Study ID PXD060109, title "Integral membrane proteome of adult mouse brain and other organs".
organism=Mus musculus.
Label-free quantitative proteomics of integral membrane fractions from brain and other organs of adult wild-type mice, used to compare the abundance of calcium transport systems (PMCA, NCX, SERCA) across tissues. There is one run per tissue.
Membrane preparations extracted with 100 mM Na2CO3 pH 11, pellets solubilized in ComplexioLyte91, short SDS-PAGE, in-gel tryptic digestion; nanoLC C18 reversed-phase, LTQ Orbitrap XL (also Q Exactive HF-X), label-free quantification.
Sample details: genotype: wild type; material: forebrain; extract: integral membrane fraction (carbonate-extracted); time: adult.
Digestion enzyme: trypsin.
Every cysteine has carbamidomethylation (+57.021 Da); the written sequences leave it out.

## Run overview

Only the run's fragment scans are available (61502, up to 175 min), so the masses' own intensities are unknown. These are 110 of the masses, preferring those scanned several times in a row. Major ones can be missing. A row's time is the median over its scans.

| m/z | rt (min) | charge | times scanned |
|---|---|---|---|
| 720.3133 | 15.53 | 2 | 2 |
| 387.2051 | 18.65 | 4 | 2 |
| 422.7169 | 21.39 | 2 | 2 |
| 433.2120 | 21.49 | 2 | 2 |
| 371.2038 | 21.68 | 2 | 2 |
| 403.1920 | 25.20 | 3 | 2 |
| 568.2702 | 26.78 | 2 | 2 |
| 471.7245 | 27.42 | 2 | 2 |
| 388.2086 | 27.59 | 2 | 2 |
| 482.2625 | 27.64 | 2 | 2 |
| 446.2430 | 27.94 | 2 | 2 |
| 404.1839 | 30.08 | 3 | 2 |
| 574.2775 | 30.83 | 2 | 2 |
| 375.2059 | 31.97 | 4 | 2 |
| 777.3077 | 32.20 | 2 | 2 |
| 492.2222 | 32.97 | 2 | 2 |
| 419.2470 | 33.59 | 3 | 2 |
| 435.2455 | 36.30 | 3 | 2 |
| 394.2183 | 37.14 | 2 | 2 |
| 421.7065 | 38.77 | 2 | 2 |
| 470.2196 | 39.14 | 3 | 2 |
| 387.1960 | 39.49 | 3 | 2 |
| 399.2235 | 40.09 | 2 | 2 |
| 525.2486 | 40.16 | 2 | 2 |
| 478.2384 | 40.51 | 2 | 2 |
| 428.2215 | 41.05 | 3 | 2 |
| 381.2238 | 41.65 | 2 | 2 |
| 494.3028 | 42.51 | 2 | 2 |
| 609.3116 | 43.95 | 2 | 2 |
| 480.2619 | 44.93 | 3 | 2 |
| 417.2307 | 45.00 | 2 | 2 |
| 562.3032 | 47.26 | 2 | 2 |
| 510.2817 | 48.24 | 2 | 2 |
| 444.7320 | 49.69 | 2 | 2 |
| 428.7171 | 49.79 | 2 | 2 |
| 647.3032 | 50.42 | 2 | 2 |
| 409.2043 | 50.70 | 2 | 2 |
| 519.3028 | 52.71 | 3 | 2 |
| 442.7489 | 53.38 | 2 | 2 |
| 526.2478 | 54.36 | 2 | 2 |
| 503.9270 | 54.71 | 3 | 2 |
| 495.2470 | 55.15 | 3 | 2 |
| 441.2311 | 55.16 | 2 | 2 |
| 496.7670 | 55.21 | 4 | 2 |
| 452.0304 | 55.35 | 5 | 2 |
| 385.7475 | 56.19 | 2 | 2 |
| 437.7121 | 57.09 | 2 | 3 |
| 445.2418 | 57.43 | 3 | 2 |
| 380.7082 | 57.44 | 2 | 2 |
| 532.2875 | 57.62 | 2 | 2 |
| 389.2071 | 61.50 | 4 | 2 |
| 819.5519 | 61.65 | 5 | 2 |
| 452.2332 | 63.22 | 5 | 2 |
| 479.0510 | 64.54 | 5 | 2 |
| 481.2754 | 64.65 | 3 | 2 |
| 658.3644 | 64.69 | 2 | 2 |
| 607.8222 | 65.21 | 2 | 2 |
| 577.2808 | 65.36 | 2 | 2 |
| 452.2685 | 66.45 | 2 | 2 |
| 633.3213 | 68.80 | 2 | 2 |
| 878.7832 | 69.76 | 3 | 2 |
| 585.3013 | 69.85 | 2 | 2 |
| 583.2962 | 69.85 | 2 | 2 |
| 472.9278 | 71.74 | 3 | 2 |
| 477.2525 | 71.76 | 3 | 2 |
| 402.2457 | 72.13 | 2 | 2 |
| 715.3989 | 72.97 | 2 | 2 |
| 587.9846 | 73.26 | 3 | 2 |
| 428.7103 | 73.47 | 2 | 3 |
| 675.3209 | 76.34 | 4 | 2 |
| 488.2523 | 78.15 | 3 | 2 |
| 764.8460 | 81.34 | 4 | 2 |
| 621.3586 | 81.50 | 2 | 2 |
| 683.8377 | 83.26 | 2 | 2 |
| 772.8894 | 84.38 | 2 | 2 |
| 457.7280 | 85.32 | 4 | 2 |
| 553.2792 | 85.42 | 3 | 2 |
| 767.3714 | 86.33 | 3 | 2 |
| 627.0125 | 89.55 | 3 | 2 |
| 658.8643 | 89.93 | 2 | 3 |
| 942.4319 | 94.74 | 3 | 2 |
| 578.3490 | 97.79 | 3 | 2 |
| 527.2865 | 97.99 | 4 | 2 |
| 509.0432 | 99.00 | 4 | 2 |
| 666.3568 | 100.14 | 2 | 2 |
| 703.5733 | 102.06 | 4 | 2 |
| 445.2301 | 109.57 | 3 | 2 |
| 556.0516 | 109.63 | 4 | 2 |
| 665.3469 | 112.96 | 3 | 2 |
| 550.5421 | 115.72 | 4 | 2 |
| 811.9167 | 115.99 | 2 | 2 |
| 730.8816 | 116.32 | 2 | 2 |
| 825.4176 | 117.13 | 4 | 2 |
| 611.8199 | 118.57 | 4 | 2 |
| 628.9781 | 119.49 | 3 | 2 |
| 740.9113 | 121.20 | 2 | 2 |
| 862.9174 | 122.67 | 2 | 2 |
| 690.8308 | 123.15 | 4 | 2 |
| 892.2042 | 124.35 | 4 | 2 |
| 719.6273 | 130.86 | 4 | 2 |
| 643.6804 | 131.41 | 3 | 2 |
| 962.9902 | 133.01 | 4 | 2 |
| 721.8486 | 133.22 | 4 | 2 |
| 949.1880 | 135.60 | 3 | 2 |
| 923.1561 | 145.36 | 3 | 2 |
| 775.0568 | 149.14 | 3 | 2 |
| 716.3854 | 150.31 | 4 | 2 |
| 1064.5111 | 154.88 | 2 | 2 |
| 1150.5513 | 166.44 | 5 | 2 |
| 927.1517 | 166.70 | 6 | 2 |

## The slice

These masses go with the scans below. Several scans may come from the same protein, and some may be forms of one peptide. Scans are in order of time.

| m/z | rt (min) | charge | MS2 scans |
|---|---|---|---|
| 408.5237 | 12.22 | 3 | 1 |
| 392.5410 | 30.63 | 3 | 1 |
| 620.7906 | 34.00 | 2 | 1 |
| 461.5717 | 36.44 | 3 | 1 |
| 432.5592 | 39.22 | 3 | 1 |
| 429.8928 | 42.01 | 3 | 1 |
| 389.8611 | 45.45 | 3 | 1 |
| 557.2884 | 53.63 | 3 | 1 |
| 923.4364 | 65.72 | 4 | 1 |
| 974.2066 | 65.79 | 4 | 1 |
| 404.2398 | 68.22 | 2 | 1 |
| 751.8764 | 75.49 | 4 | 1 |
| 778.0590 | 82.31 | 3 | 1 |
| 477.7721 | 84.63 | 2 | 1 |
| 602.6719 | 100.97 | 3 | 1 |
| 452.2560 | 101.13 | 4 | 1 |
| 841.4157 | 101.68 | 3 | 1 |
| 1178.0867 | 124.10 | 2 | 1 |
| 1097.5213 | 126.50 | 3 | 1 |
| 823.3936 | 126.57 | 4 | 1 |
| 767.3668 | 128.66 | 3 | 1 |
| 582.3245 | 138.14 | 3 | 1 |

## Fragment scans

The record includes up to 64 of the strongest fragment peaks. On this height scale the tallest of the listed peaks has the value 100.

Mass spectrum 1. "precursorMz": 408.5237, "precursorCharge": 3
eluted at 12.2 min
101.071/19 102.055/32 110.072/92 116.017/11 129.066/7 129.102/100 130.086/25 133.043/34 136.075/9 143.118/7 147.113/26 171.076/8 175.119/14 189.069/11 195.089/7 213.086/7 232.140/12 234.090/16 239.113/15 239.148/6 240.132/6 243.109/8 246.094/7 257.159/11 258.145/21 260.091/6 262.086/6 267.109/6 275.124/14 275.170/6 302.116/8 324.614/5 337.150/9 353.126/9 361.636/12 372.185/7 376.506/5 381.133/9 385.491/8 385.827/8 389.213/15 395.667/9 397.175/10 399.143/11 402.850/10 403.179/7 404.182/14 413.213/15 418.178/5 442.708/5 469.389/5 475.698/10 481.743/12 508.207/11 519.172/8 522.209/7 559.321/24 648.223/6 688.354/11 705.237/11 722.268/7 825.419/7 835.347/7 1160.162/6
Assignments: {"101.071": "immonium Q", "102.055": "immonium E", "110.072": "immonium H", "129.102": "y1-18", "130.086": "y1-17", "133.043": "a1", "147.113": "y1", "234.090": "a2", "239.113": "internal TH", "243.109": "internal NQ", "257.159": "y2-18", "258.145": "y2-17", "262.086": "b2", "267.109": "internal HE", "275.124": "internal HH", "275.170": "y2", "361.636": "b6^2", "372.185": "y3-17", "381.133": "b3-18", "389.213": "y3", "399.143": "b3", "402.850": "prec-17^3", "413.213": "y7^2", "418.178": "b7^2", "481.743": "y8^2", "559.321": "y5", "688.354": "y6", "722.268": "b6", "825.419": "y7", "835.347": "b7"}
Possible sequences:
1. CTHHEGLNQK, probability 0.99
Source protein: Aspartate beta-hydroxylase domain-containing protein 2 (Asphd2, Q80VP9)

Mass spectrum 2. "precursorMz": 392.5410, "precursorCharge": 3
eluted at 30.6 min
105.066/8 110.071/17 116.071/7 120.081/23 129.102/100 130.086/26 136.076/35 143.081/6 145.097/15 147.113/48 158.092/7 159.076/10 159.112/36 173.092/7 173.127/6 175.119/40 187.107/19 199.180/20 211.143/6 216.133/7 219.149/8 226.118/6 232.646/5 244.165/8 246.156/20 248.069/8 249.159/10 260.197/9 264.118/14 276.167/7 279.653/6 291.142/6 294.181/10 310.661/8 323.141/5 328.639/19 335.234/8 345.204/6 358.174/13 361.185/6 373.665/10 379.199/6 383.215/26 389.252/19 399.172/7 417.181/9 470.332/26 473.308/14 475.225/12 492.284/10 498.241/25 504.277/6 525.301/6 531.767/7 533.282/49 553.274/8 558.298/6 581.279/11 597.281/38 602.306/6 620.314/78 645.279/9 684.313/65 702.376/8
Assignments: {"129.102": "y1-18", "130.086": "y1-17", "147.113": "y1", "199.180": "a2", "473.308": "y4", "475.225": "y8^2", "531.767": "y9^2", "702.376": "y6"}
Possible sequences:
1. ILSCNDPTKK, probability 0.90
Source protein: TBC1 domain family member 24 (Tbc1d24, Q3UUG6)
Further peaks fit a co-eluting peptide: SKYLATASTM[Oxidation]DHAR, 4+, precursor 392.69. Ions: y1 175.119, b2 216.133, y2 246.156, b3 379.199, y3 383.215, b4 492.284, y4 498.241, y5 645.279

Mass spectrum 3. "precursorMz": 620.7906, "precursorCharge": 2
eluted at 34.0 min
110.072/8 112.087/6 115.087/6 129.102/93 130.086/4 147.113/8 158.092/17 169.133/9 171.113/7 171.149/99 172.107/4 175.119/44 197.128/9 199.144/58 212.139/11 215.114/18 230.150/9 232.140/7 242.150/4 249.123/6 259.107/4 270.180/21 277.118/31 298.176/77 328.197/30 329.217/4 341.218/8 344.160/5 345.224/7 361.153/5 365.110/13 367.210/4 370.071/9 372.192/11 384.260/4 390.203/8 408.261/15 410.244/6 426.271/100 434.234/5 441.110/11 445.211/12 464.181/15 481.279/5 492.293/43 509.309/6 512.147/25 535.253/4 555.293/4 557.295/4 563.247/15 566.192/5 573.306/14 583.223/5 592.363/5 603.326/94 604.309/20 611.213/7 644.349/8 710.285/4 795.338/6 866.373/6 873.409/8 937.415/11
Assignments: none
Possible sequences: unidentified

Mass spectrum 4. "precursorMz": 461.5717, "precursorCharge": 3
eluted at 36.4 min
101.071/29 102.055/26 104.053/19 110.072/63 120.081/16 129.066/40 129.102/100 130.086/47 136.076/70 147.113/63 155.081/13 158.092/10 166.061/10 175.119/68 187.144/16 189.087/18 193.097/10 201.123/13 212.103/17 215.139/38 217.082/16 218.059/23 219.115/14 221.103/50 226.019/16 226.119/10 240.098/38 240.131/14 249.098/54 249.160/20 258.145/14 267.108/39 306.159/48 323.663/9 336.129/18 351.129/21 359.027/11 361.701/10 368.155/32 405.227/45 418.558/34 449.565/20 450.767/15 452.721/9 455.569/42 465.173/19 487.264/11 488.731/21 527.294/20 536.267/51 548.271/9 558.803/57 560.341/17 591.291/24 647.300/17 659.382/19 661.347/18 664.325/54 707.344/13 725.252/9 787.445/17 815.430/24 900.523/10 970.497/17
Assignments: {"101.071": "immonium Q", "102.055": "a1", "110.072": "immonium H", "129.102": "y1-18", "130.086": "y1-17", "147.113": "y1", "249.098": "b2-18", "258.145": "y2-18", "267.108": "b2", "336.129": "b3-18", "418.558": "y10^3", "450.767": "y7^2", "455.569": "prec-18^3", "465.173": "b4-18", "488.731": "b8-18^2", "558.803": "y9^2", "659.382": "y5", "787.445": "y6", "900.523": "y7"}
Possible sequences:
1. EHSELQNRLEK, probability 0.99
Source protein: B-cell receptor-associated protein 29 (Bcap29, Q61334)

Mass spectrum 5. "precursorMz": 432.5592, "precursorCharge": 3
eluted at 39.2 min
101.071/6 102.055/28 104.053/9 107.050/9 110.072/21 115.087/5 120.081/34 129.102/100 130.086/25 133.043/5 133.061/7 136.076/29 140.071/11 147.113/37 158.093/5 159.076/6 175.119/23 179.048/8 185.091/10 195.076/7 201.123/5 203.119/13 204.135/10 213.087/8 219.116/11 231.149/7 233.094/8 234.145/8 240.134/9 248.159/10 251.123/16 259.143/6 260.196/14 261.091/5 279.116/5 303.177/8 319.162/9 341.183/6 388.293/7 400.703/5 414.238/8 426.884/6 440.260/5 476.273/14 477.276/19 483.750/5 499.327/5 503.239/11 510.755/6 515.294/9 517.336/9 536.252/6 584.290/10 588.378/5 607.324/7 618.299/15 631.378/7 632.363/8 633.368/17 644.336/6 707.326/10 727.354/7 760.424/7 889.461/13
Assignments: {"102.055": "immonium E", "104.053": "immonium M", "120.081": "immonium F", "129.102": "y1-18", "130.086": "y1-17", "147.113": "y1", "259.143": "b2-17", "260.196": "y2", "388.293": "y3", "426.884": "prec-17^3", "499.327": "y4-18", "510.755": "y8^2", "517.336": "y4", "536.252": "b4", "584.290": "y9^2", "631.378": "y5", "760.424": "y6", "889.461": "y7"}
Possible sequences:
1. KFMEENEKLK, probability 0.99
Source protein: B-cell receptor-associated protein 29 (Bcap29, Q61334)

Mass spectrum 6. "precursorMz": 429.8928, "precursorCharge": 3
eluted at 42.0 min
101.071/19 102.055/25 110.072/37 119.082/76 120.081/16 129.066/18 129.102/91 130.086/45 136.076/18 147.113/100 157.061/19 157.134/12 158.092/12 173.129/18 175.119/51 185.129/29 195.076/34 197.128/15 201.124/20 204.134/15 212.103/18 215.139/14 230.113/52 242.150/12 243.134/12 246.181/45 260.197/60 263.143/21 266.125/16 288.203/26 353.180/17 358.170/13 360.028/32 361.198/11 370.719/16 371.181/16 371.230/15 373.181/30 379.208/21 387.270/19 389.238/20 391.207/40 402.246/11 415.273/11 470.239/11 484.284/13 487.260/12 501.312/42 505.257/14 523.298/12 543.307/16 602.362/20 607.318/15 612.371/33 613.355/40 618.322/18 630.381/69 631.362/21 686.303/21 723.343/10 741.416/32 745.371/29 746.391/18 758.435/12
Assignments: {"102.055": "immonium E", "158.092": "y1-17", "175.119": "y1", "288.203": "y2", "373.181": "b3", "387.270": "y3", "470.239": "b4", "484.284": "y4-17", "501.312": "y4", "602.362": "y5", "686.303": "b6"}
Possible sequences:
1. SREPTDTNVLR, probability 0.90
Source protein: Tetratricopeptide repeat protein 9B (Ttc9b, Q9D6E4)

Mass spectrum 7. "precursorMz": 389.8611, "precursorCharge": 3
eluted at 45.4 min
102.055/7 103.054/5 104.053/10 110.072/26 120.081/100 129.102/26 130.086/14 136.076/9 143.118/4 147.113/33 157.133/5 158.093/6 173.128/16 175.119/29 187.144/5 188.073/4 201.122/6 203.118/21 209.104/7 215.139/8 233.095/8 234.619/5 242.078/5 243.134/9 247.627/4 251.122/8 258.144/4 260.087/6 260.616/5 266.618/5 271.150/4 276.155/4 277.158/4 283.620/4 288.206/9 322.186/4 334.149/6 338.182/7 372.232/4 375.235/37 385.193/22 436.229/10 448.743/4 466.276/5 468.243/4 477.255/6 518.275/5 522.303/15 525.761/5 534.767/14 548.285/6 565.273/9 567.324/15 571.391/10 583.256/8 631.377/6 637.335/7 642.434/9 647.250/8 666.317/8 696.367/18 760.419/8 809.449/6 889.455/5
Compared with scan 5, the neutral mass is about 128.09 Da lighter. Shared peaks include that scan's y1, y5, y6 and y7.
Assignments: {"102.055": "immonium E", "104.053": "immonium M", "120.081": "immonium F", "129.102": "y1-18", "130.086": "y1-17", "147.113": "y1", "251.122": "a2", "436.229": "y7-18^2", "631.377": "y5", "760.419": "y6", "889.455": "y7"}
Possible sequences:
1. FMEENEKLK, probability 0.95
Source protein: B-cell receptor-associated protein 29 (Bcap29, Q61334)
Further peaks fit a co-eluting peptide: RNNM[Oxidation]DFSIR, 3+, precursor 390.19. Ions: y1 175.119, b2 271.150, y2 288.206, y3 375.235, b3 385.193, y4 522.303, y5 637.335

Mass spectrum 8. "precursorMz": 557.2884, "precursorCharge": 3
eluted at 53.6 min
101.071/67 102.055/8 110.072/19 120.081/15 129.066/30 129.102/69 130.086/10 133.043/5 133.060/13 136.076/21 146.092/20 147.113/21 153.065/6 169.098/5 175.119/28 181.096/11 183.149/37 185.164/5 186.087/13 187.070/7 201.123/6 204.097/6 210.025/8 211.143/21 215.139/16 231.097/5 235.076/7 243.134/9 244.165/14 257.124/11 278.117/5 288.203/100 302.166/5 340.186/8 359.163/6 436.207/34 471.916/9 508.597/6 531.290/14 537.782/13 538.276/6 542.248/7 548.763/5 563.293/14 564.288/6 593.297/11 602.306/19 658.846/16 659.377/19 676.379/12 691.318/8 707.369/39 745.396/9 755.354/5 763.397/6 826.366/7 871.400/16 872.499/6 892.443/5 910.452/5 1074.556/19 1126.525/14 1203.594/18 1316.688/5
Assignments: {"101.071": "a2", "102.055": "immonium E", "129.066": "b2", "175.119": "y1", "183.149": "internal PL-28", "186.087": "internal GQ", "211.143": "internal PL", "215.139": "internal LE-28", "243.134": "internal LE", "257.124": "b3", "288.203": "y2", "340.186": "internal PLE", "471.916": "y12^3", "531.290": "y4", "537.782": "y9^2", "542.248": "internal PLESD", "593.297": "y10-18^2", "602.306": "y10^2", "658.846": "y11^2", "659.377": "y5", "707.369": "y12^2", "872.499": "y7", "1074.556": "y9", "1203.594": "y10", "1316.688": "y11"}
Possible sequences:
1. AGQPLESDNVKQDIR, probability 0.99
Source protein: TBC1 domain family member 24 (Tbc1d24, Q3UUG6)

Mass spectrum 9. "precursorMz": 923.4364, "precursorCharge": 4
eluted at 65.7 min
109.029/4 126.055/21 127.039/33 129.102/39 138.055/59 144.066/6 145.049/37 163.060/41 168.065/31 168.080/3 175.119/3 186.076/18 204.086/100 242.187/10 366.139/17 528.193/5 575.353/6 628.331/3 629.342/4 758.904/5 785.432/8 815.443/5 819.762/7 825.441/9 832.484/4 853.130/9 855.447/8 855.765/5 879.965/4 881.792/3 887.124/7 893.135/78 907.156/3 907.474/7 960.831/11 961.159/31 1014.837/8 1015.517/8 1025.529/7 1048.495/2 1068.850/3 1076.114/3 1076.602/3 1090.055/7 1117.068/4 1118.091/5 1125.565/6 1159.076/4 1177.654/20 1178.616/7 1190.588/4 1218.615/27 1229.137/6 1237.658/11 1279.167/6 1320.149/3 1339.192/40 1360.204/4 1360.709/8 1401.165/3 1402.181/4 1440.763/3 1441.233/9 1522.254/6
Assignments: {"138.055": "oxonium HexNAc fragment", "144.066": "oxonium HexNAc fragment", "168.065": "oxonium HexNAc-2H2O", "175.119": "y1", "186.076": "oxonium HexNAc-H2O", "204.086": "oxonium HexNAc", "242.187": "b2", "366.139": "oxonium HexHexNAc", "528.193": "oxonium Hex2HexNAc", "575.353": "y5", "628.331": "b6", "825.441": "Y0^3", "832.484": "y8", "893.135": "Y1^3", "960.831": "Y2^3", "961.159": "Y2^3 M+1", "1014.837": "Y3^3", "1015.517": "y18-17^2", "1048.495": "b9", "1068.850": "Y4^3", "1117.068": "y20^2", "1237.658": "Y0^2", "1339.192": "Y1^2"}
Possible sequences:
1. LKGEAEYQEIRNPN[Glycan:HexNAc2Hex5]GTVTVISR, probability 0.90
Source protein: Nectin-1 (Nectin1, Q9JKF6)

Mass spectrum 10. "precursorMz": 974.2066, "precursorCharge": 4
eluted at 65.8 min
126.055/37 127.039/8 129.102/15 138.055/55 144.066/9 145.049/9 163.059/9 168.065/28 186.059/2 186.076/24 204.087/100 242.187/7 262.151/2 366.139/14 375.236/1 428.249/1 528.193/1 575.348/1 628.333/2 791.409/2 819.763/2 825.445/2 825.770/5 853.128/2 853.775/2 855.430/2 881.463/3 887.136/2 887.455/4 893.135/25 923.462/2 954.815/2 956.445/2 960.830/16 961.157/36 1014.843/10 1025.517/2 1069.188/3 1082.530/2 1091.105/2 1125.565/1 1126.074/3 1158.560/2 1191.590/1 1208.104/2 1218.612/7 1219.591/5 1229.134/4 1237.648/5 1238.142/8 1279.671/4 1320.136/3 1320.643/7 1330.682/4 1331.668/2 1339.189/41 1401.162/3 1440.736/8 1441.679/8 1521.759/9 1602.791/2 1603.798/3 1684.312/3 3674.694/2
Assignments: {"138.055": "oxonium HexNAc fragment", "144.066": "oxonium HexNAc fragment", "168.065": "oxonium HexNAc-2H2O", "186.076": "oxonium HexNAc-H2O", "204.087": "oxonium HexNAc", "242.187": "b2", "262.151": "y2", "366.139": "oxonium HexHexNAc", "375.236": "y3", "428.249": "b4", "528.193": "oxonium Hex2HexNAc", "575.348": "y5", "628.333": "b6", "791.409": "b7", "825.445": "Y0^3", "893.135": "Y1^3", "960.830": "Y2^3", "961.157": "Y2^3 M+1", "1014.843": "Y3^3", "1237.648": "Y0^2", "1238.142": "Y0^2 M+1", "1339.189": "Y1^2", "1440.736": "Y2^2", "1521.759": "Y3^2", "1602.791": "Y4^2"}
Possible sequences:
1. LKGEAEYQEIRNPN[Glycan:HexNAc3Hex5]GTVTVISR, probability 0.90
Source protein: Nectin-1 (Nectin1, Q9JKF6)

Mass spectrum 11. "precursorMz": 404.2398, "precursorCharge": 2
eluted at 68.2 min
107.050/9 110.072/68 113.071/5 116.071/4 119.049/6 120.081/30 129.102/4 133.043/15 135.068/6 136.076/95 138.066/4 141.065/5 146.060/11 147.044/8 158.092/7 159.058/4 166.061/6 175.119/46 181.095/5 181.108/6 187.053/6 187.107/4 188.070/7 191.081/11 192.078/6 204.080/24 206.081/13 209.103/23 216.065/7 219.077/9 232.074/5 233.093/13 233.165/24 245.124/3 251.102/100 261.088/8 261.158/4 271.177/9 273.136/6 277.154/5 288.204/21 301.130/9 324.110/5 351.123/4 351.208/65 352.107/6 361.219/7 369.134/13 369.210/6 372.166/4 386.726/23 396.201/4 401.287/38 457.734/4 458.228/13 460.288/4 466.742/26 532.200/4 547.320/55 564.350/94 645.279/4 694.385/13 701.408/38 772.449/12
Assignments: {"120.081": "immonium F", "158.092": "y1-17", "175.119": "y1", "233.165": "a2", "245.124": "y2-17", "261.158": "b2", "361.219": "y3", "460.288": "y4", "547.320": "y5", "694.385": "y6"}
Possible sequences:
1. LFSVVSR, probability 0.95
Source protein: Transient receptor potential cation channel subfamily V member 2 (Trpv2, Q9WTR1)
Further peaks fit a co-eluting peptide: DYCAHYLIR, 3+, precursor 404.19. Ions: y2 288.204, y3 401.287, y4 564.350, y5 701.408, y6 772.449

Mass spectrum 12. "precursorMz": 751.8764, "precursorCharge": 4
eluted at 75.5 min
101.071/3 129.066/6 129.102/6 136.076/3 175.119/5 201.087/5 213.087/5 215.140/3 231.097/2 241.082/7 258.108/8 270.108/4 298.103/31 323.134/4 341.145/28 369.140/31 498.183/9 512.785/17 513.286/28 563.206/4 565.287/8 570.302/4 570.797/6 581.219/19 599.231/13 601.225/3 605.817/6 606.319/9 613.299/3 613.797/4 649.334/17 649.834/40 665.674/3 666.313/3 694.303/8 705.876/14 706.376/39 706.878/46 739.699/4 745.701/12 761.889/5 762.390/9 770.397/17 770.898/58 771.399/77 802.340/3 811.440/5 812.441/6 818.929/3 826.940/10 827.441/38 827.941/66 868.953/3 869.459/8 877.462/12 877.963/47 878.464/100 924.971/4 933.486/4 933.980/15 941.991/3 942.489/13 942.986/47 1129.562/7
Assignments: none
Possible sequences: not identified

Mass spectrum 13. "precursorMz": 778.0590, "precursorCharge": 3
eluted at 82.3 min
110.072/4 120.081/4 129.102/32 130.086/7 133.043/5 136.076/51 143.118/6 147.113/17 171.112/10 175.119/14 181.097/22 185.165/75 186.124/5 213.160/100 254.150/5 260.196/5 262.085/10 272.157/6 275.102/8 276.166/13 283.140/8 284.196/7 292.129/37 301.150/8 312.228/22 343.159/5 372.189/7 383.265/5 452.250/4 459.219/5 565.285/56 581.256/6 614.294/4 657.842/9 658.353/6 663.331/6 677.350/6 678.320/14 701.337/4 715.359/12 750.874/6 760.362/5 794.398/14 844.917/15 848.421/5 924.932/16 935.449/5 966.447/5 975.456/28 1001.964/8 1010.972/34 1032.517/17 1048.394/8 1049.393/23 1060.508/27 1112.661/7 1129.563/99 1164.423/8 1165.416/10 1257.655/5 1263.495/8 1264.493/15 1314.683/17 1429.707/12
Assignments: {"133.043": "immonium C(cam)", "143.118": "internal VA-28", "171.112": "internal VA", "175.119": "y1", "185.165": "a2", "186.124": "internal GK", "213.160": "b2", "262.085": "internal TC", "276.166": "y2", "284.196": "internal LVA", "301.150": "internal N[Deamidated]GK", "312.228": "b3", "372.189": "internal AN[Deamidated]GK", "383.265": "b4", "452.250": "internal PPSAV", "565.285": "y10^2", "657.842": "y12^2", "678.320": "y5", "715.359": "y13^2", "750.874": "y14^2", "760.362": "y6-17", "794.398": "y15^2", "844.917": "y16^2", "848.421": "y7", "924.932": "y17^2", "935.449": "y8", "966.447": "y18-18^2", "975.456": "y18^2", "1001.964": "y19-18^2", "1010.972": "y19^2", "1032.517": "y9", "1060.508": "y20^2", "1129.563": "y10", "1257.655": "y11", "1314.683": "y12", "1429.707": "y13"}
Possible sequences:
1. VLVATCTSAN[Deamidated]GKPPSAVSWETR, probability 0.99
Source protein: Nectin-1 (Nectin1, Q9JKF6)

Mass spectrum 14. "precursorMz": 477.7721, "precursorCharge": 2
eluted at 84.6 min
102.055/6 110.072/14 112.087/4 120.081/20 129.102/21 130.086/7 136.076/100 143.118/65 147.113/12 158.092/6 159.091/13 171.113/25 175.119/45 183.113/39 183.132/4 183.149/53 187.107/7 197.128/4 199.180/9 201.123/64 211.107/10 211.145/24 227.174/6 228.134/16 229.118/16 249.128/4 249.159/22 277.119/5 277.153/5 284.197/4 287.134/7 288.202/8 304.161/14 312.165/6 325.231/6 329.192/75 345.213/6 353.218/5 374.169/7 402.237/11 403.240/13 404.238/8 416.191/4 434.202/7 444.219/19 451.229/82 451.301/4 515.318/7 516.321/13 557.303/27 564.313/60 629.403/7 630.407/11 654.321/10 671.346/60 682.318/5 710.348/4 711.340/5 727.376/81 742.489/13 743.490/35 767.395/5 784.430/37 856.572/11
Assignments: {"112.087": "immonium R-17", "143.118": "a2", "158.092": "y1-17", "171.113": "b2", "175.119": "y1", "284.197": "b3", "312.165": "y3-17", "329.192": "y3", "444.219": "y4", "557.303": "y5", "654.321": "y6-17", "671.346": "y6", "784.430": "y7"}
Possible sequences:
1. GLLNLDGPR, probability 0.99
Source protein: Cytochrome P450 4X1 (Cyp4x1, Q6A152)

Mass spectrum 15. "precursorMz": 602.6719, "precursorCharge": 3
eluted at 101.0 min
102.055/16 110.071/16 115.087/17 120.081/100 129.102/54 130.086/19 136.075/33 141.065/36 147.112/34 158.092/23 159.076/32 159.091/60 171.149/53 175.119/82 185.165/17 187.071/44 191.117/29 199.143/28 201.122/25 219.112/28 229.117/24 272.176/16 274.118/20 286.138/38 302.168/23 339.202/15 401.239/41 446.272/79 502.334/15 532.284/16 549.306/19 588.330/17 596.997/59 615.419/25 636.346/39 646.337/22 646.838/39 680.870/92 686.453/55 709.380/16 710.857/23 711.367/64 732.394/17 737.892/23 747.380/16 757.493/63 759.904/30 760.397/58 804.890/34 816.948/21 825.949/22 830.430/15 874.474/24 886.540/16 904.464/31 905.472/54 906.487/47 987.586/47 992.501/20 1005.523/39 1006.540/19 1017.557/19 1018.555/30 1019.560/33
Assignments: {"102.055": "immonium E", "120.081": "b2-17^2", "158.092": "y1-17", "175.119": "y1", "286.138": "internal IDG", "401.239": "b6^2", "446.272": "y4", "532.284": "b4", "596.997": "prec-17^3", "680.870": "b11^2", "709.380": "b12^2", "759.904": "b13^2", "816.948": "y14-17^2", "1005.523": "y9"}
Possible sequences:
1. RVEFLRPSFIDGTIR, probability 0.90
Source protein: Nectin-1 (Nectin1, Q9JKF6)
Further peaks fit a co-eluting peptide: FATEAAITILR, 2+, precursor 603.35. Ions: b2 219.112, y4 502.334, y5 615.419, y6 686.453, y7 757.493, y9 987.586

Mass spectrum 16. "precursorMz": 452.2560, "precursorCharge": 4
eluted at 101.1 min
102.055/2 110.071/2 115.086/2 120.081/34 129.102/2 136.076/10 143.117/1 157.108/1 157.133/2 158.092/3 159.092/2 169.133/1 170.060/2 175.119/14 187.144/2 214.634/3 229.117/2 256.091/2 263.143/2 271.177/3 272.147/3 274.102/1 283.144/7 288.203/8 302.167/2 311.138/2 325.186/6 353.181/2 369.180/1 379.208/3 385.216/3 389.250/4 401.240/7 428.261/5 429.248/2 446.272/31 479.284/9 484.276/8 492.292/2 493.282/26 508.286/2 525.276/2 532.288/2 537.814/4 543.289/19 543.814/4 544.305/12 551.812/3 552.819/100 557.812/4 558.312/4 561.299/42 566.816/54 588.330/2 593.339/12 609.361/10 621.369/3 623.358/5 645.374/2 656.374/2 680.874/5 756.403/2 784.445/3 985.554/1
The same neutral mass as scan 15, in a different charge state and at about the same time. The peaks in common include scan 15's b4, b6^2, b11^2, y1 and y4.
Assignments: {"102.055": "immonium E", "120.081": "b2-17^2", "157.108": "y1-18", "158.092": "y1-17", "175.119": "y1", "214.634": "y4-18^2", "229.117": "internal VE", "256.091": "internal DGT-18", "271.177": "y2-17", "272.147": "y5-18^2", "274.102": "internal DGT", "288.203": "y2", "385.216": "b3", "389.250": "y3", "401.240": "b6^2", "428.261": "y4-18", "429.248": "y4-17", "446.272": "y4", "484.276": "b8-18^2", "493.282": "b8^2", "532.288": "b4", "543.289": "y5-18", "557.812": "b9-18^2", "558.312": "b9-18^2 M+1", "561.299": "y5", "566.816": "b9^2", "623.358": "b10^2", "645.374": "b5", "656.374": "y6-18", "680.874": "b11^2", "784.445": "b6-17", "985.554": "b8"}
Possible sequences:
1. RVEFLRPSFIDGTIR, probability 0.99
Source protein: Nectin-1 (Nectin1, Q9JKF6)

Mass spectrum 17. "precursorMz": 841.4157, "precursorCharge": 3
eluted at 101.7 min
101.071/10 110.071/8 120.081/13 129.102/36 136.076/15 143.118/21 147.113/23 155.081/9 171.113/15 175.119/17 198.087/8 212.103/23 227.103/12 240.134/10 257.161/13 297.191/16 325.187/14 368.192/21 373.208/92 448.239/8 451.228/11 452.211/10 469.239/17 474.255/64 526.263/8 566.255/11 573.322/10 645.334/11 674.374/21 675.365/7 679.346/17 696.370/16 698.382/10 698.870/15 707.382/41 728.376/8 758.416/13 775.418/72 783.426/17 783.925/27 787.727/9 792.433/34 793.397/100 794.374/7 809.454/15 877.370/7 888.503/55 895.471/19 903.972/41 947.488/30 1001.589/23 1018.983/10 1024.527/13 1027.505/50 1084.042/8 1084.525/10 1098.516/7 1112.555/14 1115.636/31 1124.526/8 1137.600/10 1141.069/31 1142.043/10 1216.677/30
Assignments: {"101.071": "immonium Q", "110.071": "immonium H", "175.119": "y1", "212.103": "internal PGG", "257.161": "y2-17", "325.187": "internal PGGL", "448.239": "y7^2", "451.228": "b6-18", "469.239": "b6", "645.334": "y5", "758.416": "y6", "793.397": "y21^3", "895.471": "y7", "903.972": "y15^2", "947.488": "y16^2", "1018.983": "y17-17^2", "1024.527": "y8", "1027.505": "y17^2", "1084.042": "y18^2", "1112.555": "y19^2", "1137.600": "y9", "1141.069": "y20^2"}
Possible sequences:
1. GSPGGLCSPSVEEKLEHLENQVR, probability 0.99
Source protein: BRI3-binding protein (Bri3bp, Q8BXV2)

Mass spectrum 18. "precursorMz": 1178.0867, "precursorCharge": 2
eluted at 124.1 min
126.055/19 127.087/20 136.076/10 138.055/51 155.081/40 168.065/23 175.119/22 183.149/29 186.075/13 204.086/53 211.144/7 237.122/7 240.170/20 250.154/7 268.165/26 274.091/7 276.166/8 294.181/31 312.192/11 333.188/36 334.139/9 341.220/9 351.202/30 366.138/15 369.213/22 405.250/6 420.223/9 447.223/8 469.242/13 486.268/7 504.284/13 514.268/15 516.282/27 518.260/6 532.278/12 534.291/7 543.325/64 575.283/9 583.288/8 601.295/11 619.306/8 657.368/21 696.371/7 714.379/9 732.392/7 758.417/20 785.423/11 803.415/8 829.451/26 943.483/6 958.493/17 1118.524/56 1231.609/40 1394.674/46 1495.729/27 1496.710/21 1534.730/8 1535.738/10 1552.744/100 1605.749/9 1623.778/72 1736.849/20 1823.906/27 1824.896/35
Assignments: {"127.087": "a2", "136.076": "immonium Y", "155.081": "b2", "175.119": "y1", "183.149": "internal PI-28", "211.144": "internal PI", "240.170": "a3", "250.154": "b3-18", "268.165": "b3", "276.166": "y2", "294.181": "internal PIT-18", "312.192": "internal PIT", "333.188": "y3", "341.220": "a4", "351.202": "b4-18", "369.213": "b4", "504.284": "a5", "514.268": "b5-18", "532.278": "b5", "543.325": "y5", "601.295": "b6-18", "619.306": "b6", "657.368": "y6", "714.379": "b7-18", "732.392": "b7", "758.417": "y7", "785.423": "b8-18", "829.451": "y8", "943.483": "b10-18", "958.493": "y9", "1118.524": "y10", "1231.609": "y11", "1394.674": "y12", "1495.729": "y13", "1534.730": "y14-18", "1535.738": "y14-18 M+1", "1552.744": "y14", "1623.778": "y15", "1736.849": "y16", "1823.906": "y17", "1824.896": "y17 M+1"}
Possible sequences:
1. GPITYSLAGTYICEATNPIGTR, probability 0.99
Source protein: Nectin-1 (Nectin1, Q9JKF6)

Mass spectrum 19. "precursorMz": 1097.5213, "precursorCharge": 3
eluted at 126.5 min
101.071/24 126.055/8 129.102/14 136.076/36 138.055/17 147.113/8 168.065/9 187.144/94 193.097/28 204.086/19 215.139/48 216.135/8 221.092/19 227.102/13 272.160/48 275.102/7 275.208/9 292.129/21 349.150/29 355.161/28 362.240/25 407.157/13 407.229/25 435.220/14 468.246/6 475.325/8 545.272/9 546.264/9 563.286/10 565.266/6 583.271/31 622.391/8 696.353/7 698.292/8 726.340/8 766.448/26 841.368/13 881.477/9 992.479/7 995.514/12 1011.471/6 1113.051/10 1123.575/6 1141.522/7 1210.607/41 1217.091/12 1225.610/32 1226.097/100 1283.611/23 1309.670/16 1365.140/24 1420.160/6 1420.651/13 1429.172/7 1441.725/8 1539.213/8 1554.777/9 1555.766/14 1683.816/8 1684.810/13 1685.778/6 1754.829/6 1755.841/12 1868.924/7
Assignments: {"101.071": "immonium Q", "129.102": "y1-18", "136.076": "immonium Y", "147.113": "y1", "187.144": "a2", "193.097": "internal GY-28", "215.139": "b2", "216.135": "internal SK", "221.092": "internal GY", "227.102": "internal PE", "272.160": "b3", "275.208": "y2", "292.129": "internal YQ", "349.150": "internal GYQ", "355.161": "internal PEQ", "362.240": "y3", "407.157": "internal QYD", "407.229": "a4", "435.220": "b4", "468.246": "internal PEQL", "475.325": "y4", "545.272": "b5-18", "546.264": "b5-17", "563.286": "b5", "583.271": "internal PEQLD", "622.391": "y5", "696.353": "internal PEQLDL", "726.340": "b6", "766.448": "y7", "841.368": "b7", "881.477": "y8", "995.514": "y9", "1123.575": "y10", "1210.607": "y11", "1217.091": "y22-17^2", "1225.610": "y22^2", "1309.670": "y12", "1420.160": "y25-17^2", "1420.651": "y25-17^2 M+1", "1554.777": "y14", "1683.816": "y15", "1684.810": "y15 M+1", "1754.829": "y16", "1755.841": "y16 M+1"}
Possible sequences:
1. TLGYQYDPEQLDLAENMVSQNDGSFISKK, probability 0.99
Source protein: Nectin-1 (Nectin1, Q9JKF6)

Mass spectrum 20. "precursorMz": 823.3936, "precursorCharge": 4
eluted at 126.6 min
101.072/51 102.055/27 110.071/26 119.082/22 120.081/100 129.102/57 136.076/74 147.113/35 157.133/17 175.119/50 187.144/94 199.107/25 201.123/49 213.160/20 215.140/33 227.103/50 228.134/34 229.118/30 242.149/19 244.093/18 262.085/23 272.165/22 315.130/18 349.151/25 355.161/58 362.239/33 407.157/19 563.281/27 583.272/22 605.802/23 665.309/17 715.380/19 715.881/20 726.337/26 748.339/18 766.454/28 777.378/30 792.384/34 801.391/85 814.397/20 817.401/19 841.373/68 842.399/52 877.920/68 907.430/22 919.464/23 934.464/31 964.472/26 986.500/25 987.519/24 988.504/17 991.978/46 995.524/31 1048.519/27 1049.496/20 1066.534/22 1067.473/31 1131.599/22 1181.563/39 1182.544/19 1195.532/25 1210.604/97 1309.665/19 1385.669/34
Same neutral mass as scan 19, in a different charge state and at about the same time. The peaks in common include that scan's b6, b7, y1, y3, y7, y9, y11 and y12.
Assignments: {"101.072": "immonium Q", "102.055": "immonium E", "120.081": "immonium F", "129.102": "y1-18", "136.076": "immonium Y", "147.113": "y1", "187.144": "a2", "199.107": "internal PE-28", "201.123": "internal IS", "215.140": "b2", "227.103": "internal PE", "229.118": "internal LD", "242.149": "internal QL", "244.093": "internal EN", "272.165": "b3", "315.130": "internal AEN", "349.151": "internal GYQ", "355.161": "internal PEQ", "362.239": "y3", "407.157": "internal QYD", "563.281": "b5", "583.272": "internal PEQLD", "605.802": "y11^2", "726.337": "b6", "766.454": "y7", "817.401": "y22^3", "841.373": "b7", "842.399": "y15^2", "877.920": "y16^2", "934.464": "y17^2", "991.978": "y18^2", "995.524": "y9", "1048.519": "y19^2", "1067.473": "b9", "1195.532": "b10", "1210.604": "y11", "1309.665": "y12"}
Possible sequences:
1. TLGYQYDPEQLDLAENMVSQNDGSFISKK, probability 0.99
Source protein: Nectin-1 (Nectin1, Q9JKF6)

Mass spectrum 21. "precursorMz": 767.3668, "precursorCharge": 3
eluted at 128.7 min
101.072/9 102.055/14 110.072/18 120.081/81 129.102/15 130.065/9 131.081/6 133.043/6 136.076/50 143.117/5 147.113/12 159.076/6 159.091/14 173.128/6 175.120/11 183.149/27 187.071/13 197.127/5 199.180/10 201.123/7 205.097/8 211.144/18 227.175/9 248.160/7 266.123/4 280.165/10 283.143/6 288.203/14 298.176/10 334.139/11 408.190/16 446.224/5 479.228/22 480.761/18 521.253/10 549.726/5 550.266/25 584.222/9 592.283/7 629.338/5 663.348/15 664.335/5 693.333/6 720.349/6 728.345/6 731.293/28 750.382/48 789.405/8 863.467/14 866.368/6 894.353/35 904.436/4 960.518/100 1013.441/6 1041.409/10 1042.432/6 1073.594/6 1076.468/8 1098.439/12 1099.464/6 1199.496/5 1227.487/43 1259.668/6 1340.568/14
Assignments: {"101.072": "immonium Q", "102.055": "immonium E", "110.072": "immonium H", "120.081": "immonium F", "129.102": "y1-18", "131.081": "internal GT-28", "133.043": "immonium C(cam)", "136.076": "immonium Y", "147.113": "y1", "159.076": "internal GT", "173.128": "internal LS-28", "183.149": "internal LP-28", "187.071": "internal GE", "201.123": "internal LS", "205.097": "internal FG", "211.144": "internal LP", "248.160": "y2", "266.123": "b2", "280.165": "internal PLS-18", "298.176": "internal PLS", "334.139": "internal FGE", "408.190": "y3", "479.228": "y4", "480.761": "y9^2", "549.726": "b9^2", "550.266": "y5", "584.222": "b5", "663.348": "y6", "731.293": "b6", "750.382": "y7", "863.467": "y8", "894.353": "b7", "960.518": "y9", "1073.594": "y10", "1098.439": "b9", "1199.496": "a10", "1227.487": "b10", "1259.668": "y12", "1340.568": "b11"}
Possible sequences:
1. HQGTCFYFGELPLSLAACTK, probability 0.99
Source protein: Transient receptor potential cation channel subfamily V member 2 (Trpv2, Q9WTR1)

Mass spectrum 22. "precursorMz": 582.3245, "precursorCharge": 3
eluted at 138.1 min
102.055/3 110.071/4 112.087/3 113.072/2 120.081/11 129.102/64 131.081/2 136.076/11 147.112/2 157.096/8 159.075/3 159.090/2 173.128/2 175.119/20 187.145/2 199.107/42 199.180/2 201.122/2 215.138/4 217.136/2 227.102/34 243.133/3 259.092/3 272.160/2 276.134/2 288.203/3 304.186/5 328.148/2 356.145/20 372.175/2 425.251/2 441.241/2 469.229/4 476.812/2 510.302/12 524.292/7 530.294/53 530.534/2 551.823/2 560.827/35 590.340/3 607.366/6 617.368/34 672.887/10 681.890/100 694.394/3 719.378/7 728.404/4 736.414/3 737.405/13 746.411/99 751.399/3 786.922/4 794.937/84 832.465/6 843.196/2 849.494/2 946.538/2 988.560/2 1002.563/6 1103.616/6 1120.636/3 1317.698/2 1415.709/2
Assignments: {"102.055": "immonium E", "112.087": "immonium R-17", "129.102": "a2", "131.081": "internal TG-28", "136.076": "immonium Y", "157.096": "b2", "159.075": "internal TG", "175.119": "y1", "187.145": "internal LT-28", "199.107": "internal PE-28", "215.138": "internal LT", "227.102": "internal PE", "243.133": "internal EL", "259.092": "internal EE", "272.160": "internal LTG", "304.186": "y4^2", "356.145": "internal PEE", "372.175": "internal EEL", "425.251": "y6^2", "469.229": "internal PEEL", "510.302": "y8^2", "530.294": "y13^3", "551.823": "y9-18^2", "560.827": "y9^2", "590.340": "y4-17", "607.366": "y4", "617.368": "y10^2", "672.887": "y11-18^2", "681.890": "y11^2", "719.378": "y5-17", "736.414": "y5", "737.405": "y12-18^2", "746.411": "y12^2", "794.937": "y13^2", "832.465": "y6-17", "849.494": "y6", "1002.563": "y8-17", "1103.616": "y9-17", "1120.636": "y9"}
Possible sequences:
1. GVPEELTGLLEYLRR, probability 0.99
Source protein: Transient receptor potential cation channel subfamily V member 2 (Trpv2, Q9WTR1)

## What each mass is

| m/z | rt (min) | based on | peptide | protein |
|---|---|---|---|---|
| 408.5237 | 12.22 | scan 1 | CTHHEGLNQK | Asphd2 |
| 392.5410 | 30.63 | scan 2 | ILSCNDPTKK | Tbc1d24 |
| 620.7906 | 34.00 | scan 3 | unlabelled | - |
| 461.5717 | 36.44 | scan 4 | EHSELQNRLEK | Bcap29 |
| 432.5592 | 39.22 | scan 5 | KFMEENEKLK | Bcap29 |
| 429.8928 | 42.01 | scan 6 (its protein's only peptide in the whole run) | SREPTDTNVLR | Ttc9b (rests on one peptide) |
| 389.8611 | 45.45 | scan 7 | FMEENEKLK | Bcap29 |
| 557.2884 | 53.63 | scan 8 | AGQPLESDNVKQDIR | Tbc1d24 |
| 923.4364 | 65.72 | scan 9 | LKGEAEYQEIRNPN[Glycan:HexNAc2Hex5]GTVTVISR | Nectin1 |
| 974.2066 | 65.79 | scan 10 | LKGEAEYQEIRNPN[Glycan:HexNAc3Hex5]GTVTVISR | Nectin1 |
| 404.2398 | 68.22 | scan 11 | LFSVVSR | Trpv2 |
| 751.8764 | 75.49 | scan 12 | unlabelled | - |
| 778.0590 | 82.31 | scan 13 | VLVATCTSAN[Deamidated]GKPPSAVSWETR | Nectin1 |
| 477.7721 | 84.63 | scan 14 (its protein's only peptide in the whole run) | GLLNLDGPR | Cyp4x1 (rests on one peptide) |
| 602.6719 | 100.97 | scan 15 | RVEFLRPSFIDGTIR | Nectin1 |
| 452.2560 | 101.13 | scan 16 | RVEFLRPSFIDGTIR | Nectin1 |
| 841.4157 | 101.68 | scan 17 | GSPGGLCSPSVEEKLEHLENQVR | Bri3bp |
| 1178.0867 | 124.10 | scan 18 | GPITYSLAGTYICEATNPIGTR | Nectin1 |
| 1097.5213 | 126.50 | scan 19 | TLGYQYDPEQLDLAENMVSQNDGSFISKK | Nectin1 |
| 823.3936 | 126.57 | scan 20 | TLGYQYDPEQLDLAENMVSQNDGSFISKK | Nectin1 |
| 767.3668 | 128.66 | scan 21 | HQGTCFYFGELPLSLAACTK | Trpv2 |
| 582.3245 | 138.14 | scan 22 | GVPEELTGLLEYLRR | Trpv2 |

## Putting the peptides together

- Scans 2 and 8: 2 peptides of TBC1 domain family member 24 (Tbc1d24, Q3UUG6). These scans cover residues 158-167 and 256-270 of its 561 residues.
- Scans 4, 5 and 7: 3 peptides of B-cell receptor-associated protein 29 (Bcap29, Q61334). These scans cover residues 150-159 and 224-234 of its 240 residues.
- Scans 9, 10, 13, 15, 16, 18, 19 and 20: 5 peptides of Nectin-1 (Nectin1, Q9JKF6). These scans cover residues 96-110, 167-210, 304-325 and 483-511 of its 515 residues.
- Scans 11, 21 and 22: 3 peptides of Transient receptor potential cation channel subfamily V member 2 (Trpv2, Q9WTR1). These scans cover residues 75-96 and 197-216 of its 756 residues.